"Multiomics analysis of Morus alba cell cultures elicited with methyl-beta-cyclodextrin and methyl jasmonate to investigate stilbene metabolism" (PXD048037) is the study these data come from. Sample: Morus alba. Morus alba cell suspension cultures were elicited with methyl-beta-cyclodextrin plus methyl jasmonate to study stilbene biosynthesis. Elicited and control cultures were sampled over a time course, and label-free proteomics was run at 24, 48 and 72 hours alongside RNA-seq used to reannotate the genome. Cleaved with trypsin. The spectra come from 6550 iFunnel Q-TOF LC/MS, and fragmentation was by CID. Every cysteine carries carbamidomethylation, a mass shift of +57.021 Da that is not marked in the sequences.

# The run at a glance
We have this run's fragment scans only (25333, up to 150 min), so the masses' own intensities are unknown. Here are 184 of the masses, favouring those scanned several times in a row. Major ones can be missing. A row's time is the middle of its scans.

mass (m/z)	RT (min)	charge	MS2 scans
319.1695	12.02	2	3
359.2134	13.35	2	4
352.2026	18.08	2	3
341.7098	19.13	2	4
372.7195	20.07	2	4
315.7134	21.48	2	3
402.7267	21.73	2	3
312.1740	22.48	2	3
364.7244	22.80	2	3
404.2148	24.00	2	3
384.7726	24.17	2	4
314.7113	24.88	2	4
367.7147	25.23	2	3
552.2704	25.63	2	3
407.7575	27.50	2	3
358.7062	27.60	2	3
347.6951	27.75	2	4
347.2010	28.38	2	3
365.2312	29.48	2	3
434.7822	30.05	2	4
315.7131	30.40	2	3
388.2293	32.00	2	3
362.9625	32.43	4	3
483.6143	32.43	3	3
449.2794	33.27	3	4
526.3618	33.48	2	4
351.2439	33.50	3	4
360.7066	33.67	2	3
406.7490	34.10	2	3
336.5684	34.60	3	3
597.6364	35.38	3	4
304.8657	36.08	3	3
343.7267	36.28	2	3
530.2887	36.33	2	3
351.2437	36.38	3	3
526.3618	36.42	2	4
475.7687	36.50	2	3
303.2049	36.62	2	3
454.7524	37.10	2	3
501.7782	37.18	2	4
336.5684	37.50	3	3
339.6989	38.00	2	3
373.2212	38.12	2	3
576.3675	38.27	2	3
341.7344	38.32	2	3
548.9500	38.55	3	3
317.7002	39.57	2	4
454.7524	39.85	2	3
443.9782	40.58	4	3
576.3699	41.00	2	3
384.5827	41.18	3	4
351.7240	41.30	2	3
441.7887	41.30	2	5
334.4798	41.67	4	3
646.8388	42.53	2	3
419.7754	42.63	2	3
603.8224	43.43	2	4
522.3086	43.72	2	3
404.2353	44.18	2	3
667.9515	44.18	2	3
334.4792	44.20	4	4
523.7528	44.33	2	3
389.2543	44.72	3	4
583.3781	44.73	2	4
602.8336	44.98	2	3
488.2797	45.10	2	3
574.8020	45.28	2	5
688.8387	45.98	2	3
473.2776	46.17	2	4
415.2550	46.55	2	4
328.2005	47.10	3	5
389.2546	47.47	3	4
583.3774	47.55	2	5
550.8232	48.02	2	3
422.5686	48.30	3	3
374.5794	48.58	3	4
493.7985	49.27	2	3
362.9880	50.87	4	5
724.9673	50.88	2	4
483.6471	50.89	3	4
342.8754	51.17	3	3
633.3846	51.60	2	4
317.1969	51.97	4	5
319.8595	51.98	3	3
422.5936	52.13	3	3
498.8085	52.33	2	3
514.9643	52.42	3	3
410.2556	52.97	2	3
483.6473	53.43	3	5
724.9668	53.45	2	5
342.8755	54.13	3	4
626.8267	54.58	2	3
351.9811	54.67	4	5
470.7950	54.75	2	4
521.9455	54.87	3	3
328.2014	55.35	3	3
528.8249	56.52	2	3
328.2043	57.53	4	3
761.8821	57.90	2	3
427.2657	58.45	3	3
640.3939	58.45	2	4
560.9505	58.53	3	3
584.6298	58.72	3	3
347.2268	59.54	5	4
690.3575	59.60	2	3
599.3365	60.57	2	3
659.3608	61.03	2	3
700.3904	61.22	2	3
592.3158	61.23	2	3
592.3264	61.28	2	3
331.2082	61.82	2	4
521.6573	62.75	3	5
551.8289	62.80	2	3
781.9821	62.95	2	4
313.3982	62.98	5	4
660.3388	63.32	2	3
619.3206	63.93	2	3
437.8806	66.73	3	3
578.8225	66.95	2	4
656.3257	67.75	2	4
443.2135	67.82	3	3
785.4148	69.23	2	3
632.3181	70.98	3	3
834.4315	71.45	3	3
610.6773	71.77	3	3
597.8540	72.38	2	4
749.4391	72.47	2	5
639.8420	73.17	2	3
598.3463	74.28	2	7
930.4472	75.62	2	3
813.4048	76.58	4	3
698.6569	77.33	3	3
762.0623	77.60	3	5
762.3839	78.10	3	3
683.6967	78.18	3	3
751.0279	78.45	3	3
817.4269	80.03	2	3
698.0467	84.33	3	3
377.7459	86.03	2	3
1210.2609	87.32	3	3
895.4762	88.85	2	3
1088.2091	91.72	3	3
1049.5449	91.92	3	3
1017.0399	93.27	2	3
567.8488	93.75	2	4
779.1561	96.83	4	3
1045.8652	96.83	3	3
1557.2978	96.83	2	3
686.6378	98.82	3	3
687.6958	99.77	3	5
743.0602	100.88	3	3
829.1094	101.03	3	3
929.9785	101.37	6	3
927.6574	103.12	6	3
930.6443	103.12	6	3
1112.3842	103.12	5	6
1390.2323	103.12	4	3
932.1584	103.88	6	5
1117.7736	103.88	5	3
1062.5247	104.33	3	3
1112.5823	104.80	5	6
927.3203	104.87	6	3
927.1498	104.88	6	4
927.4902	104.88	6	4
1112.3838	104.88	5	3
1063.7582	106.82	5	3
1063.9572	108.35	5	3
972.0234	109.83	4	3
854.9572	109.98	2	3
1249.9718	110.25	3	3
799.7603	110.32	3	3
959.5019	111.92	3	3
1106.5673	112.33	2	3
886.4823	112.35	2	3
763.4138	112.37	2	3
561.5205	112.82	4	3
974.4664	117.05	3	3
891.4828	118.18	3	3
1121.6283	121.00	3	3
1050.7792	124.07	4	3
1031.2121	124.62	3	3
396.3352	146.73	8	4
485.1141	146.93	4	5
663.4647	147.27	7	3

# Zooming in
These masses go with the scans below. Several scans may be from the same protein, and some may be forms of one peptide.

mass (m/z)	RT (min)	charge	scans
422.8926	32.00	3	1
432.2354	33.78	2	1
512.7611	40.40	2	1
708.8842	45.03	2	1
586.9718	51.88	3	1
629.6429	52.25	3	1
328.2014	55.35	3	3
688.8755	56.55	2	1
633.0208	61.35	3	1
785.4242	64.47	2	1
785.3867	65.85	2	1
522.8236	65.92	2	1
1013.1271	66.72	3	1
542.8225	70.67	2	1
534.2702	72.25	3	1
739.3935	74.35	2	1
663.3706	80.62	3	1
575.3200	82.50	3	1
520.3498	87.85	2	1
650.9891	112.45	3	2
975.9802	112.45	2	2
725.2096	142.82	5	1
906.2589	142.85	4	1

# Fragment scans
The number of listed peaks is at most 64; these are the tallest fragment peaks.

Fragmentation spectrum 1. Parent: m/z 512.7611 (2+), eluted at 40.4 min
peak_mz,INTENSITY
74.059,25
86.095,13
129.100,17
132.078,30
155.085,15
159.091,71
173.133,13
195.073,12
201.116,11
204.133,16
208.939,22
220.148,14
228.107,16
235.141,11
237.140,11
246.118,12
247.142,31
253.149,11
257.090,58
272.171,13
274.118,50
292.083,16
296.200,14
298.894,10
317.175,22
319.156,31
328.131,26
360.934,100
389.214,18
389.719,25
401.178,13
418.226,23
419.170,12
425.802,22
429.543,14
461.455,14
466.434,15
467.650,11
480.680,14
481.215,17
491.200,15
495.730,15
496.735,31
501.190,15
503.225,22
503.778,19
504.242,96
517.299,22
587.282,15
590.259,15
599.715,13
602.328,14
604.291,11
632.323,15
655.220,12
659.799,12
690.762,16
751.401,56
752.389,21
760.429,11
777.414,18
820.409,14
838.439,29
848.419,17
Assignment: WSAYVVDGK (confident, 99%)
Peaks accounted for:
129.100  y1-H2O
159.091  imm. W
204.133  y2
274.118  b2
319.156  y3
418.226  y4
504.242  parent-NH3²⁺
517.299  y5
751.401  y7
820.409  y8-H2O
838.439  y8

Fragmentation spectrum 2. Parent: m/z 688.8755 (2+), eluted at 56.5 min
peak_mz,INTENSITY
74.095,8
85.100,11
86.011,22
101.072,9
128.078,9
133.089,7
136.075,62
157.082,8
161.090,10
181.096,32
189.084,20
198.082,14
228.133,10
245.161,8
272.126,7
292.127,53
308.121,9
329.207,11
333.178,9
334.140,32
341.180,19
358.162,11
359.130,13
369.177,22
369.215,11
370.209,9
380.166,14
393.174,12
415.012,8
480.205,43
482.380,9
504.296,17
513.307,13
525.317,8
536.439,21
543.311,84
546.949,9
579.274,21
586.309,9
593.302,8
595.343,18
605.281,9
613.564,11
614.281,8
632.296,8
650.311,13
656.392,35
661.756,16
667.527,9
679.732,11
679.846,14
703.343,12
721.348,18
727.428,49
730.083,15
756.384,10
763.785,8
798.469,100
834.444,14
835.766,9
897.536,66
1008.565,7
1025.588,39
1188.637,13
Assignment: STYQVAALPLDAK (confident, 99%)
Peaks accounted for:
101.072  imm. Q
136.075  imm. Y
161.090  a2
189.084  b2
228.133  internal QV
292.127  internal YQ
333.178  y3
334.140  b3-H2O
370.209  internal QVAA
393.174  internal TYQ
480.205  b4
504.296  y10-H2O²⁺
513.307  y10²⁺
543.311  y5
579.274  b5
586.309  y11-NH3²⁺
632.296  b6-H2O
650.311  b6
656.392  y6
703.343  b7-H2O
721.348  b7
727.428  y7
798.469  y8
834.444  b8
897.536  y9
1008.565  y10-NH3
1025.588  y10
1188.637  y11

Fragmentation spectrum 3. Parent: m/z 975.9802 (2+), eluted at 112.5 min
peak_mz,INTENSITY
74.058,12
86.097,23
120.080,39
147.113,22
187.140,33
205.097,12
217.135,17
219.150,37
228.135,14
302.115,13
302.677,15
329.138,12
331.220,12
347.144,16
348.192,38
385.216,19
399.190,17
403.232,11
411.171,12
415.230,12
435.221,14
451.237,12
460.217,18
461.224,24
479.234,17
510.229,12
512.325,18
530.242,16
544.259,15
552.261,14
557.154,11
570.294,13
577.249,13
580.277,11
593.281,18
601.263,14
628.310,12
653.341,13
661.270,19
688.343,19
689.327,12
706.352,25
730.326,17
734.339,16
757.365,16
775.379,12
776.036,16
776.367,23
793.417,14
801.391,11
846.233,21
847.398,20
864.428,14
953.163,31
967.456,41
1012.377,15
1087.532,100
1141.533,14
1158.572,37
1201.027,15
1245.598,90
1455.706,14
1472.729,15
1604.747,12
Assignment: VFTMNLSAPFICEFFK (confident, 99%)
Peaks accounted for:
86.097  imm. L/I
120.080  imm. F
147.113  y1
219.150  a2
228.135  internal NL
348.192  b3
451.237  a4
461.224  b4-H2O
479.234  b4
570.294  y4
593.281  b5
688.343  b6-H2O
689.327  b6-NH3
706.352  b6
730.326  y5
775.379  b7-H2O
776.367  b7-NH3
847.398  b8-NH3
864.428  b8
967.456  parent-NH3²⁺
1087.532  y8
1141.533  y9-NH3
1158.572  y9
1245.598  y10
1455.706  y12-NH3
1472.729  y12

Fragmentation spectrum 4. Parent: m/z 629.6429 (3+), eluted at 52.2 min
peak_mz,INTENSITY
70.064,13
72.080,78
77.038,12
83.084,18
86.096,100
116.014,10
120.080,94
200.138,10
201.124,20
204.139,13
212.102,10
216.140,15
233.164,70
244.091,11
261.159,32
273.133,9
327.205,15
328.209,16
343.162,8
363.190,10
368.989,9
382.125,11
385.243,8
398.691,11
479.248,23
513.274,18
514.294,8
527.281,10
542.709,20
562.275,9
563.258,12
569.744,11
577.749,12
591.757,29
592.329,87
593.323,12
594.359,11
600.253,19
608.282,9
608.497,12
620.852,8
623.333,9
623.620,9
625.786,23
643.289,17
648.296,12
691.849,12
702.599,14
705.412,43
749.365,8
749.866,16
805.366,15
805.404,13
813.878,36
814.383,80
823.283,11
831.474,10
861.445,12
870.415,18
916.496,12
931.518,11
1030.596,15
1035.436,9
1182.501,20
Assignment: FLEDHPGGDDVLLSSTGK (fairly confident, 90%)
Peaks accounted for:
70.064  imm. P
72.080  imm. V
86.096  imm. L/I
120.080  imm. F
201.124  internal LS
212.102  internal PGG
233.164  a2
261.159  b2
479.248  y5
591.757  b11²⁺
592.329  y6
648.296  b12²⁺
691.849  y14²⁺
705.412  y7
749.365  y15²⁺
805.366  y16-NH3²⁺
813.878  y16²⁺
870.415  y17²⁺
1182.501  b11

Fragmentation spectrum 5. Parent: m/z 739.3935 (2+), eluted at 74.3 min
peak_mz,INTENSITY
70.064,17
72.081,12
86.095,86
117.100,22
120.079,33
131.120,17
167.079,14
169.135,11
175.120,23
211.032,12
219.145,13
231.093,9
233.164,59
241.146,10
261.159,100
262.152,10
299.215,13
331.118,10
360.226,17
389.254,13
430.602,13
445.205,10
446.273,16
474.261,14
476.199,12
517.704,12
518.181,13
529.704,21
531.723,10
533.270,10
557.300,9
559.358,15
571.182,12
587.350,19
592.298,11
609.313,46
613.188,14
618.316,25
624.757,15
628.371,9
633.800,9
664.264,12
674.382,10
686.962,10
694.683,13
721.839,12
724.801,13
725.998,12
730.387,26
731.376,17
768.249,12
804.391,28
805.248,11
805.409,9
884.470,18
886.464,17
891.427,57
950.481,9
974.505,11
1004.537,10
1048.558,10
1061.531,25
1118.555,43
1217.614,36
Assignment: IFVGGLSWNVTER (confident, 99%)
Peaks accounted for:
72.081  imm. V
86.095  imm. L/I
120.079  imm. F
175.120  y1
233.164  a2
261.159  b2
360.226  b3
559.358  a6
587.350  b6
609.313  y11²⁺
618.316  y5
674.382  b7
730.387  parent-H2O²⁺
804.391  y6
891.427  y7
974.505  b9
1061.531  y9
1118.555  y10
1217.614  y11

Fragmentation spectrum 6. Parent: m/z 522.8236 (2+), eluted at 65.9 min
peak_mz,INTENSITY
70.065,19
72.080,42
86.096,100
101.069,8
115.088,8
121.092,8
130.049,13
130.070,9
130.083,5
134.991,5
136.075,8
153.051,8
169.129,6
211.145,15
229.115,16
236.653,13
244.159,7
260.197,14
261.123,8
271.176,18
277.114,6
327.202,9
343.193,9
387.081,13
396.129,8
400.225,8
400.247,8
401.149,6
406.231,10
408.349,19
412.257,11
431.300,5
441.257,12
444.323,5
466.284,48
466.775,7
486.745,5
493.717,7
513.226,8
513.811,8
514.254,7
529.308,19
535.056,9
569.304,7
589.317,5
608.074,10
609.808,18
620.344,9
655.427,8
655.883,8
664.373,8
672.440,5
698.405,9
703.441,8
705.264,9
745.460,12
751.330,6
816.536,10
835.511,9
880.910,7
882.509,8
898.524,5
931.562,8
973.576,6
Assignment: AAGVILQMIK isolated at M+1 (doubtful, 25%); else LPYLQAVIK (doubtful, 5%)
Peaks accounted for (top candidate):
72.080  imm. V
86.096  imm. L/I
115.088  a2
260.197  y2
412.257  b5
513.811  parent-NH3²⁺
745.460  y6

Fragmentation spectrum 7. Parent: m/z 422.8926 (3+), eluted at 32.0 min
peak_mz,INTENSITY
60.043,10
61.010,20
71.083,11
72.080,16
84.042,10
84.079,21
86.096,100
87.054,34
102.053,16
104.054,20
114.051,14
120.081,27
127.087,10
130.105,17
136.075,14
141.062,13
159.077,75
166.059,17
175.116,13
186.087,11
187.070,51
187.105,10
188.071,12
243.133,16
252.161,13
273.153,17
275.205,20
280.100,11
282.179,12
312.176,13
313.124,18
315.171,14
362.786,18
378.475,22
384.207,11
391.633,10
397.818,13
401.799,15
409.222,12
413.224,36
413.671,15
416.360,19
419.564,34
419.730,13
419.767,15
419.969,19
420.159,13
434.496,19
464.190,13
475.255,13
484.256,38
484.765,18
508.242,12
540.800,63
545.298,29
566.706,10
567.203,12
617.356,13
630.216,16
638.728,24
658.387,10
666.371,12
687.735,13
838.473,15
Assignment: DAIEATYIDKK (confident, 99%)
Peaks accounted for:
84.079  imm. K-NH3
86.096  imm. L/I
102.053  imm. E
136.075  imm. Y
159.077  a2
187.070  b2
187.105  y3-NH3²⁺
252.161  y4²⁺
275.205  y2
419.730  y7²⁺
475.255  y8-H2O²⁺
484.256  y8²⁺
540.800  y9²⁺
666.371  y5
838.473  y7

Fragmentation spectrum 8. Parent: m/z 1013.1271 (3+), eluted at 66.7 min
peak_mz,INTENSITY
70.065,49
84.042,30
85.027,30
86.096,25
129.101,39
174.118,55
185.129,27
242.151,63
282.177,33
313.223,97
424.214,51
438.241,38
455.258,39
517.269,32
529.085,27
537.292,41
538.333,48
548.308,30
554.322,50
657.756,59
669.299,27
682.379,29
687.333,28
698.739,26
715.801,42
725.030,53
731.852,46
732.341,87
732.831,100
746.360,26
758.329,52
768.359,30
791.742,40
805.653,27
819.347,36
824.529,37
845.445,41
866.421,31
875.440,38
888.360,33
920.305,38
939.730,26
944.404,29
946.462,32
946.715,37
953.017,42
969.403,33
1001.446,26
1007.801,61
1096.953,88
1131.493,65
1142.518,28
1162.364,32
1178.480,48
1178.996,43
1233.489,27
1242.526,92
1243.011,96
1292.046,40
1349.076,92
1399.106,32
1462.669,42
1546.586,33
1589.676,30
Assignment: LAGVNVQYYEDETAPTGTCAVCVVGGER with a sodium ion in place of a proton (+21.982 Da); the site is not settled (tentative, 40%)
Peaks accounted for:
70.065  imm. P
86.096  imm. L/I
185.129  b2
242.151  b3
438.241  b5-NH3
455.258  b5
517.269  y5
537.292  b6-NH3
554.322  b6
682.379  b7
731.852  y14²⁺
845.445  b8
875.440  y8
946.462  y9
1096.953  y20²⁺
1178.480  y21²⁺
1233.489  y22-H2O²⁺
1242.526  y22²⁺
1292.046  y23²⁺
1349.076  y24²⁺
1462.669  y14

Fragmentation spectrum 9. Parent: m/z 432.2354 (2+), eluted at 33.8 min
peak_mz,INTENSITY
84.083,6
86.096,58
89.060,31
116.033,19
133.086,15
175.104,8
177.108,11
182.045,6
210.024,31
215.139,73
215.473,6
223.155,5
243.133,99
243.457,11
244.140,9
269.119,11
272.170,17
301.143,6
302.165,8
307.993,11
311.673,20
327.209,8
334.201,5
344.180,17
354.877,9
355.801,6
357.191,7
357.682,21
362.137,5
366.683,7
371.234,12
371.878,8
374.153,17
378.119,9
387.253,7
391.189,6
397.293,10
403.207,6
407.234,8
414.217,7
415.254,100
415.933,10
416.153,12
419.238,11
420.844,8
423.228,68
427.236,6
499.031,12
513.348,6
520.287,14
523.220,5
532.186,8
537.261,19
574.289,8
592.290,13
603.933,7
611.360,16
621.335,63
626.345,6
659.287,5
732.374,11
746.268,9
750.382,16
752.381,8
Assignment: LETTFPR (confident, 98%)
Peaks accounted for:
86.096  imm. L/I
215.139  a2
243.133  b2
272.170  y2
302.165  y5-H2O²⁺
344.180  b3
366.683  y6-H2O²⁺
419.238  y3
423.228  parent-H2O²⁺
520.287  y4
574.289  b5-H2O
592.290  b5
621.335  y5
750.382  y6

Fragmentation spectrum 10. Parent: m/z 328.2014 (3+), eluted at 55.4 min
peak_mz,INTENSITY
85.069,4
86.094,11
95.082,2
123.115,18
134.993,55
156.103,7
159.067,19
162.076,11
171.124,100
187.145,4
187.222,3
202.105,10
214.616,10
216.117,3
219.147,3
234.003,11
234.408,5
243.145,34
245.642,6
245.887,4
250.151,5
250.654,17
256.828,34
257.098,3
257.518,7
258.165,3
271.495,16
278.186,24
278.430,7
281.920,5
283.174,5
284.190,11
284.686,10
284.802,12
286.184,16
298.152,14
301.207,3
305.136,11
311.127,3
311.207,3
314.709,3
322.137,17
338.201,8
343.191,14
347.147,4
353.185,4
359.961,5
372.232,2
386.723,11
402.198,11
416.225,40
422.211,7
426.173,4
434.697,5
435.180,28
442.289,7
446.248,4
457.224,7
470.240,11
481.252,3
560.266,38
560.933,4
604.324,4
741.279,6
Assignment: no confident match

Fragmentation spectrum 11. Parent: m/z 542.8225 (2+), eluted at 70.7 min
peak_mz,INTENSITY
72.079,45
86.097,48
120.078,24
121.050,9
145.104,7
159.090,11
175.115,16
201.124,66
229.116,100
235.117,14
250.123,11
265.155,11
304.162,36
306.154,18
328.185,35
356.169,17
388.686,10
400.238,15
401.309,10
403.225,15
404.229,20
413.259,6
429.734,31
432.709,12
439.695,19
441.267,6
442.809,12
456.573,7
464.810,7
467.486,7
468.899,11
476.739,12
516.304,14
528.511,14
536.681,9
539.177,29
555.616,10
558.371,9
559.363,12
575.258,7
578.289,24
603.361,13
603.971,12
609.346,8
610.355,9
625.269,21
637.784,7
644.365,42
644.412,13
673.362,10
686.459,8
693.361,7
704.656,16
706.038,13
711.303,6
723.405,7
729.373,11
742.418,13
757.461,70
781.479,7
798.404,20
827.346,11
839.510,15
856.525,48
Assignment: DLVLQLVER (confident, 99%)
Peaks accounted for:
72.079  imm. V
86.097  imm. L/I
175.115  y1
201.124  a2
229.116  b2
304.162  y2
328.185  b3
403.225  y3
441.267  b4
516.304  y4
644.365  y5
757.461  y6
781.479  b7
839.510  y7-NH3
856.525  y7

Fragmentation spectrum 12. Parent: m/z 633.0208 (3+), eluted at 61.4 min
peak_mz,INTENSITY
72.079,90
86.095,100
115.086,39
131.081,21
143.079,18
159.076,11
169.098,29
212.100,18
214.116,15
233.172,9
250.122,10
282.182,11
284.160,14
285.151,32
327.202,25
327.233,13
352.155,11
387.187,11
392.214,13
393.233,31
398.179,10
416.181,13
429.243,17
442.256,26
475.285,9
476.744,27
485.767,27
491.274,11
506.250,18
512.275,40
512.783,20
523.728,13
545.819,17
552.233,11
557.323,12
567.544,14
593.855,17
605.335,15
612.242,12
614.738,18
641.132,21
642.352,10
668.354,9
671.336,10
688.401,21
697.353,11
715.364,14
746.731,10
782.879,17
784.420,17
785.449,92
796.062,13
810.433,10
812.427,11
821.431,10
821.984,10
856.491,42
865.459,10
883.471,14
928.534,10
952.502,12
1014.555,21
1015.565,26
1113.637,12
Assignment: AAIAAGTDIVSAAPNVSLQK (confident, 99%)
Peaks accounted for:
72.079  imm. V
86.095  imm. L/I
115.086  a2
131.081  internal GT-CO
143.079  b2
159.076  internal GT
169.098  internal AP
214.116  internal NV
327.202  b4
387.187  internal GTDI
393.233  y7²⁺
475.285  y4
557.323  y11²⁺
605.335  y12-NH3²⁺
671.336  b8
688.401  y6
784.420  b9
785.449  y7
812.427  y17-H2O²⁺
821.431  y17²⁺
856.491  y8
883.471  b10
952.502  b11-H2O
1014.555  y10
1015.565  y10 M+1
1113.637  y11

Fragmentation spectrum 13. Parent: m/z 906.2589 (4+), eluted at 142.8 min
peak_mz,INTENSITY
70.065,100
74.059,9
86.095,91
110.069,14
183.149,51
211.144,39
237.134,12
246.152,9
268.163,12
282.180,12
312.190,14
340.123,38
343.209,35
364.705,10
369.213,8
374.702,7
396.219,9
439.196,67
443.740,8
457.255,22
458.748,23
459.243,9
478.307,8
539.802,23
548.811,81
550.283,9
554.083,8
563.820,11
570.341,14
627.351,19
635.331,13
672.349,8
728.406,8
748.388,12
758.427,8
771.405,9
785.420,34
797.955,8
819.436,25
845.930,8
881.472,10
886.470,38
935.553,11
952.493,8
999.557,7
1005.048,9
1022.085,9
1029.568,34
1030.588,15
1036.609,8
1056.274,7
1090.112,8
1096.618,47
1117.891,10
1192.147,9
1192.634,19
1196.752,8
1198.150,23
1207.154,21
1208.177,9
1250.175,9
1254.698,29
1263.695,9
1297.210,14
Assignment: DSHVPVLAPLPIGFAVFMVHLATIPITGTGINPAR (confident, 99%)
Peaks accounted for:
70.065  imm. P
74.059  imm. T
86.095  imm. L/I
110.069  imm. H
183.149  internal PL-CO
211.144  internal PL
237.134  internal HV
246.152  y2
268.163  internal PIG
282.180  internal LAP
312.190  internal TIP
340.123  b3
343.209  y3
364.705  y7²⁺
369.213  internal PITG
374.702  b7²⁺
439.196  b4
443.740  y9²⁺
457.255  y4
458.748  b9²⁺
539.802  y11-H2O²⁺
548.811  y11²⁺
563.820  b11²⁺
570.341  y5
627.351  y6
728.406  y7
748.388  b7
785.420  y8
819.436  b8
886.470  y9
999.557  y10
1005.048  y19²⁺
1029.568  b10
1090.112  y21²⁺
1096.618  y11
1192.147  y23²⁺
1198.150  b23-H2O²⁺
1207.154  b23²⁺
1254.698  b24-H2O²⁺
1263.695  b24²⁺
1297.210  y25²⁺

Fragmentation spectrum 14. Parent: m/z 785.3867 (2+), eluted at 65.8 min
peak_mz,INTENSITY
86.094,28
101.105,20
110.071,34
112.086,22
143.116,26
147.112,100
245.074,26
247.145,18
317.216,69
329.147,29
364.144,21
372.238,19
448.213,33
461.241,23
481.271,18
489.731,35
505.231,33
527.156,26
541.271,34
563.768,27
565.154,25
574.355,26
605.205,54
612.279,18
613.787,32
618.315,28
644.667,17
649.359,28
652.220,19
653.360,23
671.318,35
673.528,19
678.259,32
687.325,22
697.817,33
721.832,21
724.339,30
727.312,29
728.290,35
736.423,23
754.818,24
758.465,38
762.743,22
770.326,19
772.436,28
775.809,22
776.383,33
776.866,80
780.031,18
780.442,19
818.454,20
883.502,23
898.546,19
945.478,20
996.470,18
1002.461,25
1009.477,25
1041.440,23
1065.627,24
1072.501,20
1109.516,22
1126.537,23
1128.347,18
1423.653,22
Assignment: not identified

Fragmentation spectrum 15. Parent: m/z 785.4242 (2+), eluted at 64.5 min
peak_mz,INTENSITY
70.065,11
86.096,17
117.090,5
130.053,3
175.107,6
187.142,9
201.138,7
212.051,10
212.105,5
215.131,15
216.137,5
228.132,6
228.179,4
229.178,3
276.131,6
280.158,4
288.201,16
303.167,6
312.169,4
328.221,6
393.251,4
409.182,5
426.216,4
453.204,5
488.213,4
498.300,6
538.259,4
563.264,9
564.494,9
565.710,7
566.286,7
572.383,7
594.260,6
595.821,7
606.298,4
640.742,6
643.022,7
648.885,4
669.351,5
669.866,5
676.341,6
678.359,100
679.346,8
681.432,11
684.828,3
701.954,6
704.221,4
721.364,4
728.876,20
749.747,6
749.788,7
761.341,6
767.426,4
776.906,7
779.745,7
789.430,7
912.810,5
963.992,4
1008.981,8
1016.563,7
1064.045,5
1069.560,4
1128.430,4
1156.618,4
Assignment: LTPNQNIILCDIR (confident, 99%)
Peaks accounted for:
70.065  imm. P
86.096  imm. L/I
187.142  a2
212.105  internal PN
228.132  internal NI
288.201  y2
563.264  y4
669.351  y11-H2O²⁺
676.341  y5
678.359  y11²⁺
728.876  y12²⁺
776.906  parent-NH3²⁺
789.430  y6
1016.563  y8

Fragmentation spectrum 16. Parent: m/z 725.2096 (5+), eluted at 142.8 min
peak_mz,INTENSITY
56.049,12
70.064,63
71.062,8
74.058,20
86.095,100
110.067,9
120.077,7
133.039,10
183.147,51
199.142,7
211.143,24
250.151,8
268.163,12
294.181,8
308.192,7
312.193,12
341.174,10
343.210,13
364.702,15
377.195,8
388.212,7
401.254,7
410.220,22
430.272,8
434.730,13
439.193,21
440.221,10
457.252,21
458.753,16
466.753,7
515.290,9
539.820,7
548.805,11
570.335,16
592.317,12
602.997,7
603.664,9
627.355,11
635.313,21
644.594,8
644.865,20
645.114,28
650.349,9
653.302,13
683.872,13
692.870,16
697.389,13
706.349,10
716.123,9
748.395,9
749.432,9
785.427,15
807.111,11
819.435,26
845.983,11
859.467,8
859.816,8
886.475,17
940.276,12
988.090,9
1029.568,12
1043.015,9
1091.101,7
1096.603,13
The same neutral mass as scan 13, at another charge and at about the same time. Recurring here: that scan's y4, y5, y6, y7²⁺, y8, y9, y11 and y11²⁺.
Assignment: DSHVPVLAPLPIGFAVFMVHLATIPITGTGINPAR (fairly confident, 90%)
Peaks accounted for:
70.064  imm. P
74.058  imm. T
86.095  imm. L/I
183.147  internal PL-CO
211.143  internal PL
268.163  internal PIG
294.181  internal TIP-H2O
312.193  internal TIP
343.210  y3
364.702  y7²⁺
410.220  b8²⁺
434.730  y9-H2O²⁺
439.193  b4
440.221  y4-NH3
457.252  y4
458.753  b9²⁺
515.290  b10²⁺
548.805  y11²⁺
570.335  y5
627.355  y6
635.313  b6
748.395  b7
785.427  y8
819.435  b8
886.475  y9
1029.568  b10
1096.603  y11

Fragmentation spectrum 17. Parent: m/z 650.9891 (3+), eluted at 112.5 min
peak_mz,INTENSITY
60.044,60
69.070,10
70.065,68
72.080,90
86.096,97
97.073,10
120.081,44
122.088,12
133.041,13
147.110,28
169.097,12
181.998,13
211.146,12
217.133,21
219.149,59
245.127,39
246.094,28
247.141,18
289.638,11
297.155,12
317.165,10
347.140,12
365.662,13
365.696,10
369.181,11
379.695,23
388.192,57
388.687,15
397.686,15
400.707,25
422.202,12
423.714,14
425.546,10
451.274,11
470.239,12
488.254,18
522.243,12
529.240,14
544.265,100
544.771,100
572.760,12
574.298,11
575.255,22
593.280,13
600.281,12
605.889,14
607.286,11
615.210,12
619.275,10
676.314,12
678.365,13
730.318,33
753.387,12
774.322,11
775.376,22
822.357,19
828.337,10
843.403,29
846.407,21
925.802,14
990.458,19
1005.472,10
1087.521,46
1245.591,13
Same neutral mass as scan 3, at another charge and at about the same time. Shared peaks include scan 3's b5, y1, y5, y8 and y10.
Assignment: VFTMNLSAPFICEFFK (fairly confident, 90%)
Peaks accounted for:
60.044  imm. S
70.065  imm. P
72.080  imm. V
86.096  imm. L/I
120.081  imm. F
133.041  imm. C(cam)
147.110  y1
169.097  internal AP
217.133  internal PF-CO
219.149  a2
245.127  internal PF
247.141  b2
365.662  y5²⁺
422.202  y6²⁺
544.265  y8²⁺
544.771  y8²⁺ M+1
575.255  b5-H2O
593.280  b5
730.318  y5
775.376  b7-H2O
843.403  y6
846.407  b8-H2O
990.458  y7
1087.521  y8
1245.591  y10

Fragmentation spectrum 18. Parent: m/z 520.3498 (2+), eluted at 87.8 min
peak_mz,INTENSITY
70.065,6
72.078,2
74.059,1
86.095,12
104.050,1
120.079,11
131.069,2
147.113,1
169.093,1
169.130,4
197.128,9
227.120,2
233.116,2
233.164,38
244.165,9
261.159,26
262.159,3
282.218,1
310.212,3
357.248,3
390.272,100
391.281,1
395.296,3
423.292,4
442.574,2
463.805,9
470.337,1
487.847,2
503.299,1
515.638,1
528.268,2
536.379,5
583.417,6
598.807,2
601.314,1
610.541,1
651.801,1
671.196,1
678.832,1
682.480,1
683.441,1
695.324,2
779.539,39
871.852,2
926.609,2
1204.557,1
Assignment: LFPVILLPK (confident, 99%)
Peaks accounted for:
70.065  imm. P
86.095  imm. L/I
120.079  imm. F
147.113  y1
197.128  internal PV
233.164  a2
244.165  y2
261.159  b2
310.212  internal PVI
357.248  y3
390.272  y7²⁺
463.805  y8²⁺
470.337  y4
536.379  internal PVILL
583.417  y5
682.480  y6
683.441  b6
779.539  y7
926.609  y8

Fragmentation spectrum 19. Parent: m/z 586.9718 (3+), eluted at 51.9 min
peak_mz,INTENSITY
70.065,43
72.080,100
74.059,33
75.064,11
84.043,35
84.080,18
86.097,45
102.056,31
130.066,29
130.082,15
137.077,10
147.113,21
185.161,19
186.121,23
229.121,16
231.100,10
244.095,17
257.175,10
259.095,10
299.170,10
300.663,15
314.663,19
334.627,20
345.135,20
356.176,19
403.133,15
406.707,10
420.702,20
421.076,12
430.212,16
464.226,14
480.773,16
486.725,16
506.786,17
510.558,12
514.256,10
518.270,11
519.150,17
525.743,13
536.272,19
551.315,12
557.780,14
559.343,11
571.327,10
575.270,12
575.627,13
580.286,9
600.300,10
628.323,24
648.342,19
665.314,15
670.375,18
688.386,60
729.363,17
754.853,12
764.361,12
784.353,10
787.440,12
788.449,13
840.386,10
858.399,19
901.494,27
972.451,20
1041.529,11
Assignment: VRGWETENVEEIAVK (confident, 99%)
Peaks accounted for:
72.080  imm. V
74.059  y1²⁺
84.043  imm. E-H2O
84.080  imm. K-NH3
86.097  imm. L/I
102.056  imm. E
147.113  y1
314.663  b5²⁺
356.176  b6-H2O²⁺
420.702  b7-H2O²⁺
486.725  b8²⁺
536.272  b9²⁺
557.780  y10-NH3²⁺
559.343  y5
628.323  b5
665.314  b11²⁺
670.375  y6-H2O
688.386  y6
729.363  b6
840.386  b7-H2O
858.399  b7
901.494  y8
972.451  b8

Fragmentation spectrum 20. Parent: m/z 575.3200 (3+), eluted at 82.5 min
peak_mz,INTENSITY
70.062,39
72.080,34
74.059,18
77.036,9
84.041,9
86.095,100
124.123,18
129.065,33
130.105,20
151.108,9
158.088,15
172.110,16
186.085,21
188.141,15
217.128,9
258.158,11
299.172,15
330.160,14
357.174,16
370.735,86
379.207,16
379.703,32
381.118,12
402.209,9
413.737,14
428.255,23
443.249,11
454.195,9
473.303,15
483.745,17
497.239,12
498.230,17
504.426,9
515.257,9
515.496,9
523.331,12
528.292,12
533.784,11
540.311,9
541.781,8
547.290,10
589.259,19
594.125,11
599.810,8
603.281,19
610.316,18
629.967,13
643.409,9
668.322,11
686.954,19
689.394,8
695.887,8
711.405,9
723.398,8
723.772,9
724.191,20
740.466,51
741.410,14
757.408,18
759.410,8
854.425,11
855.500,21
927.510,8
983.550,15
Assignment: ANLSELLGADPAVVNLK (fairly confident, 90%)
Peaks accounted for:
70.062  imm. P
72.080  imm. V
74.059  y1²⁺
86.095  imm. L/I
129.065  internal GA
186.085  b2
299.172  b3
357.174  internal LGAD
370.735  y7²⁺
428.255  y8²⁺
443.249  internal LSEL
473.303  y4
497.239  b5-H2O
540.311  y11-NH3²⁺
610.316  b6-H2O
643.409  y6
723.398  b7-H2O
740.466  y7
741.410  b7
855.500  y8
983.550  y10

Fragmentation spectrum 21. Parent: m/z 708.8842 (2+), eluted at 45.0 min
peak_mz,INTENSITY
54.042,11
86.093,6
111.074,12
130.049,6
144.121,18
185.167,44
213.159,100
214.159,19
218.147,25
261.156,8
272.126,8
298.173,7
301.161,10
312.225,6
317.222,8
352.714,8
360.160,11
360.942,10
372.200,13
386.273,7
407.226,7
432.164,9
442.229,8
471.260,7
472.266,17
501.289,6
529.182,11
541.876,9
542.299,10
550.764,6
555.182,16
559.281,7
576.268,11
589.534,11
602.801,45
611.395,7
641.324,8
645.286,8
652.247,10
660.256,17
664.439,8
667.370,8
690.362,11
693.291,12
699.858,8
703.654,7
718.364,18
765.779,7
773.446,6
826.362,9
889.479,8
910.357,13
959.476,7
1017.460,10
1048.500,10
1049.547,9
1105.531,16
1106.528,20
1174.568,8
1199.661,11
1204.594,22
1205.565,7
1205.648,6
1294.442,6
Assignment: VLVGCDGVNSVVAK (fairly confident, 90%)
Peaks accounted for:
185.167  a2
213.159  b2
218.147  y2
312.225  b3
317.222  y3
602.801  y12²⁺
773.446  y8
1048.500  y10
1105.531  y11
1106.528  y11 M+1
1204.594  y12

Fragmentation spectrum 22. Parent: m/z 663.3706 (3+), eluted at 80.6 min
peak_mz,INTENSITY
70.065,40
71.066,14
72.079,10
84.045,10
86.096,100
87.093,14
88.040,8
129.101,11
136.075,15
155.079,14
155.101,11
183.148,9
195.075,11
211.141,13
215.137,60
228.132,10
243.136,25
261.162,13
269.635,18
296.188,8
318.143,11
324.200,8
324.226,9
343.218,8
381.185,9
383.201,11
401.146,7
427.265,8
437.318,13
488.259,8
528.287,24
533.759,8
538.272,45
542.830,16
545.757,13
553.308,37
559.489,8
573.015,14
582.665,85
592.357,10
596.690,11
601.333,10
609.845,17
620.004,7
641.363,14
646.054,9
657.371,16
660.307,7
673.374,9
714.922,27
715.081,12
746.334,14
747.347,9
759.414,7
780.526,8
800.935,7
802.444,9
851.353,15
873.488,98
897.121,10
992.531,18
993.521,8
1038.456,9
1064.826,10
Assignment: LEPGYPLIIGGINIPHER (fairly confident, 90%)
Peaks accounted for:
70.065  imm. P
84.045  imm. E-H2O
86.096  imm. L/I
136.075  imm. Y
215.137  a2
228.132  internal IN
243.136  b2
269.635  y4²⁺
318.143  internal PGY
324.226  internal PLI
383.201  y6²⁺
488.259  y9-NH3²⁺
538.272  y4
553.308  y10²⁺
601.333  y11-NH3²⁺
609.845  y11²⁺
641.363  internal PGYPLI
657.371  parent-H2O³⁺
714.922  y13²⁺
873.488  y16²⁺
992.531  y9

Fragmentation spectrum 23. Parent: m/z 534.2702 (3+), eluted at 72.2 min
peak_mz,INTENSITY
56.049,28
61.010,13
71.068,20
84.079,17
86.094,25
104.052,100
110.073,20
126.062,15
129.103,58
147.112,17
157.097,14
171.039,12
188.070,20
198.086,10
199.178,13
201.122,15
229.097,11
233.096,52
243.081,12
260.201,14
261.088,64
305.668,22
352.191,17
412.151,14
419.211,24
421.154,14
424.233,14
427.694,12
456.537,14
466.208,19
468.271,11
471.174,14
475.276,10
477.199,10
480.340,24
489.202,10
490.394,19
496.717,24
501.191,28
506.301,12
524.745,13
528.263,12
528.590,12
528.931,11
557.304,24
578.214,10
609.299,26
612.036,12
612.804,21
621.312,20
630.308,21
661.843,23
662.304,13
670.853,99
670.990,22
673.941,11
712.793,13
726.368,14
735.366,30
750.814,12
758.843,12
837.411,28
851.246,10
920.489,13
Assignment: MEVEFKPMSFDIK (fairly confident, 90%)
Peaks accounted for:
84.079  imm. K-NH3
86.094  imm. L/I
104.052  imm. M
129.103  y1-H2O
147.112  y1
229.097  internal PM
233.096  a2
243.081  b2-H2O
261.088  b2
419.211  y7²⁺
489.202  b4
528.263  parent-H2O³⁺
528.590  parent-NH3³⁺
612.804  y10-NH3²⁺
621.312  y10²⁺
661.843  y11-H2O²⁺
670.853  y11²⁺
726.368  y12-H2O²⁺
735.366  y12²⁺
837.411  y7

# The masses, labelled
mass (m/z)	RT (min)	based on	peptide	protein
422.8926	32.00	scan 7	DAIEATYIDKK	40S ribosomal protein S11 (W9S011)
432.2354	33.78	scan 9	LETTFPR	Sulfite reductase [ferredoxin], chloroplastic (W9RR24)
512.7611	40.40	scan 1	WSAYVVDGK	Glutaredoxin-dependent peroxiredoxin (W9QVC2)
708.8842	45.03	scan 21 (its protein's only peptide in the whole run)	VLVGCDGVNSVVAK	RNA-binding protein 39 (W9S5F8) (rests on one peptide)
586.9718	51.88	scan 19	VRGWETENVEEIAVK	Adenosine kinase (W9SI26)
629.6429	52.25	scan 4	FLEDHPGGDDVLLSSTGK	Cytochrome b5 (W9SDR1)
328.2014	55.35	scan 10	unknown	-
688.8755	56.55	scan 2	STYQVAALPLDAK	Uncharacterized protein (W9R0G1)
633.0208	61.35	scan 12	AAIAAGTDIVSAAPNVSLQK	Glutaredoxin-dependent peroxiredoxin (W9QVC2)
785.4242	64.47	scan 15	LTPNQNIILCDIR	Sulfite reductase [ferredoxin], chloroplastic (W9RR24)
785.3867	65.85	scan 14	unknown	-
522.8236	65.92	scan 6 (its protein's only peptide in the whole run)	AAGVILQMIK isolated at M+1 (only a guess)	RuvB-like helicase (W9RVL3), if the peptide is right (rests on one peptide)
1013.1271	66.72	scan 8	LAGVNVQYYEDETAPTGTCAVCVVGGER and a sodium ion in place of a proton (+21.982 Da), position not fixed by the fragments (only a guess)	Adenosine kinase (W9SI26), if the peptide is right
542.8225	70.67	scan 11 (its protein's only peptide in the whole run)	DLVLQLVER	Transmembrane protein (W9RH39) (rests on one peptide)
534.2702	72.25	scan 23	MEVEFKPMSFDIK	Calcyclin-binding protein (W9S6M3)
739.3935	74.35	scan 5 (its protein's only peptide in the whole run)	IFVGGLSWNVTER	Glycine-rich RNA-binding, abscisic acid-inducible protein (W9RWS5) (rests on one peptide)
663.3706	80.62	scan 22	LEPGYPLIIGGINIPHER	2-C-methyl-D-erythritol 2,4-cyclodiphosphate synthase (W9SB94)
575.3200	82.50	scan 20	ANLSELLGADPAVVNLK	2-C-methyl-D-erythritol 2,4-cyclodiphosphate synthase (W9SB94)
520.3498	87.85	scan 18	LFPVILLPK	Adenosine kinase (W9SI26)
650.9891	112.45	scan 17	VFTMNLSAPFICEFFK	Adenosine kinase (W9SI26)
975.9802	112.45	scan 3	VFTMNLSAPFICEFFK	Adenosine kinase (W9SI26)
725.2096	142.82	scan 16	DSHVPVLAPLPIGFAVFMVHLATIPITGTGINPAR	a variant or close relative of Aquaporin PIP2-7 (W9RXC2)
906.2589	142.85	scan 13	DSHVPVLAPLPIGFAVFMVHLATIPITGTGINPAR	a variant or close relative of Aquaporin PIP2-7 (W9RXC2)

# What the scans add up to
- Scans 1 and 12: 2 peptides of Glutaredoxin-dependent peroxiredoxin (L484_007342, W9QVC2, Morus notabilis). These scans cover residues 31-50 and 176-184 of its 209 residues.
- Scans 3, 17, 18 and 19: 3 peptides of Adenosine kinase (L484_013051, W9SI26, Morus notabilis). These scans cover residues 188-203, 229-243 and 277-285 of its 341 residues. Scan 8 may belong here too.
- Scans 9 and 15: 2 peptides of Sulfite reductase [ferredoxin], chloroplastic (L484_015306, W9RR24, Morus notabilis). These scans cover residues 331-337 and 456-468 of its 690 residues.
- Scans 20 and 22: 2 peptides of 2-C-methyl-D-erythritol 2,4-cyclodiphosphate synthase (L484_006708, W9SB94, Morus notabilis). These scans cover residues 99-116 and 201-217 of its 244 residues.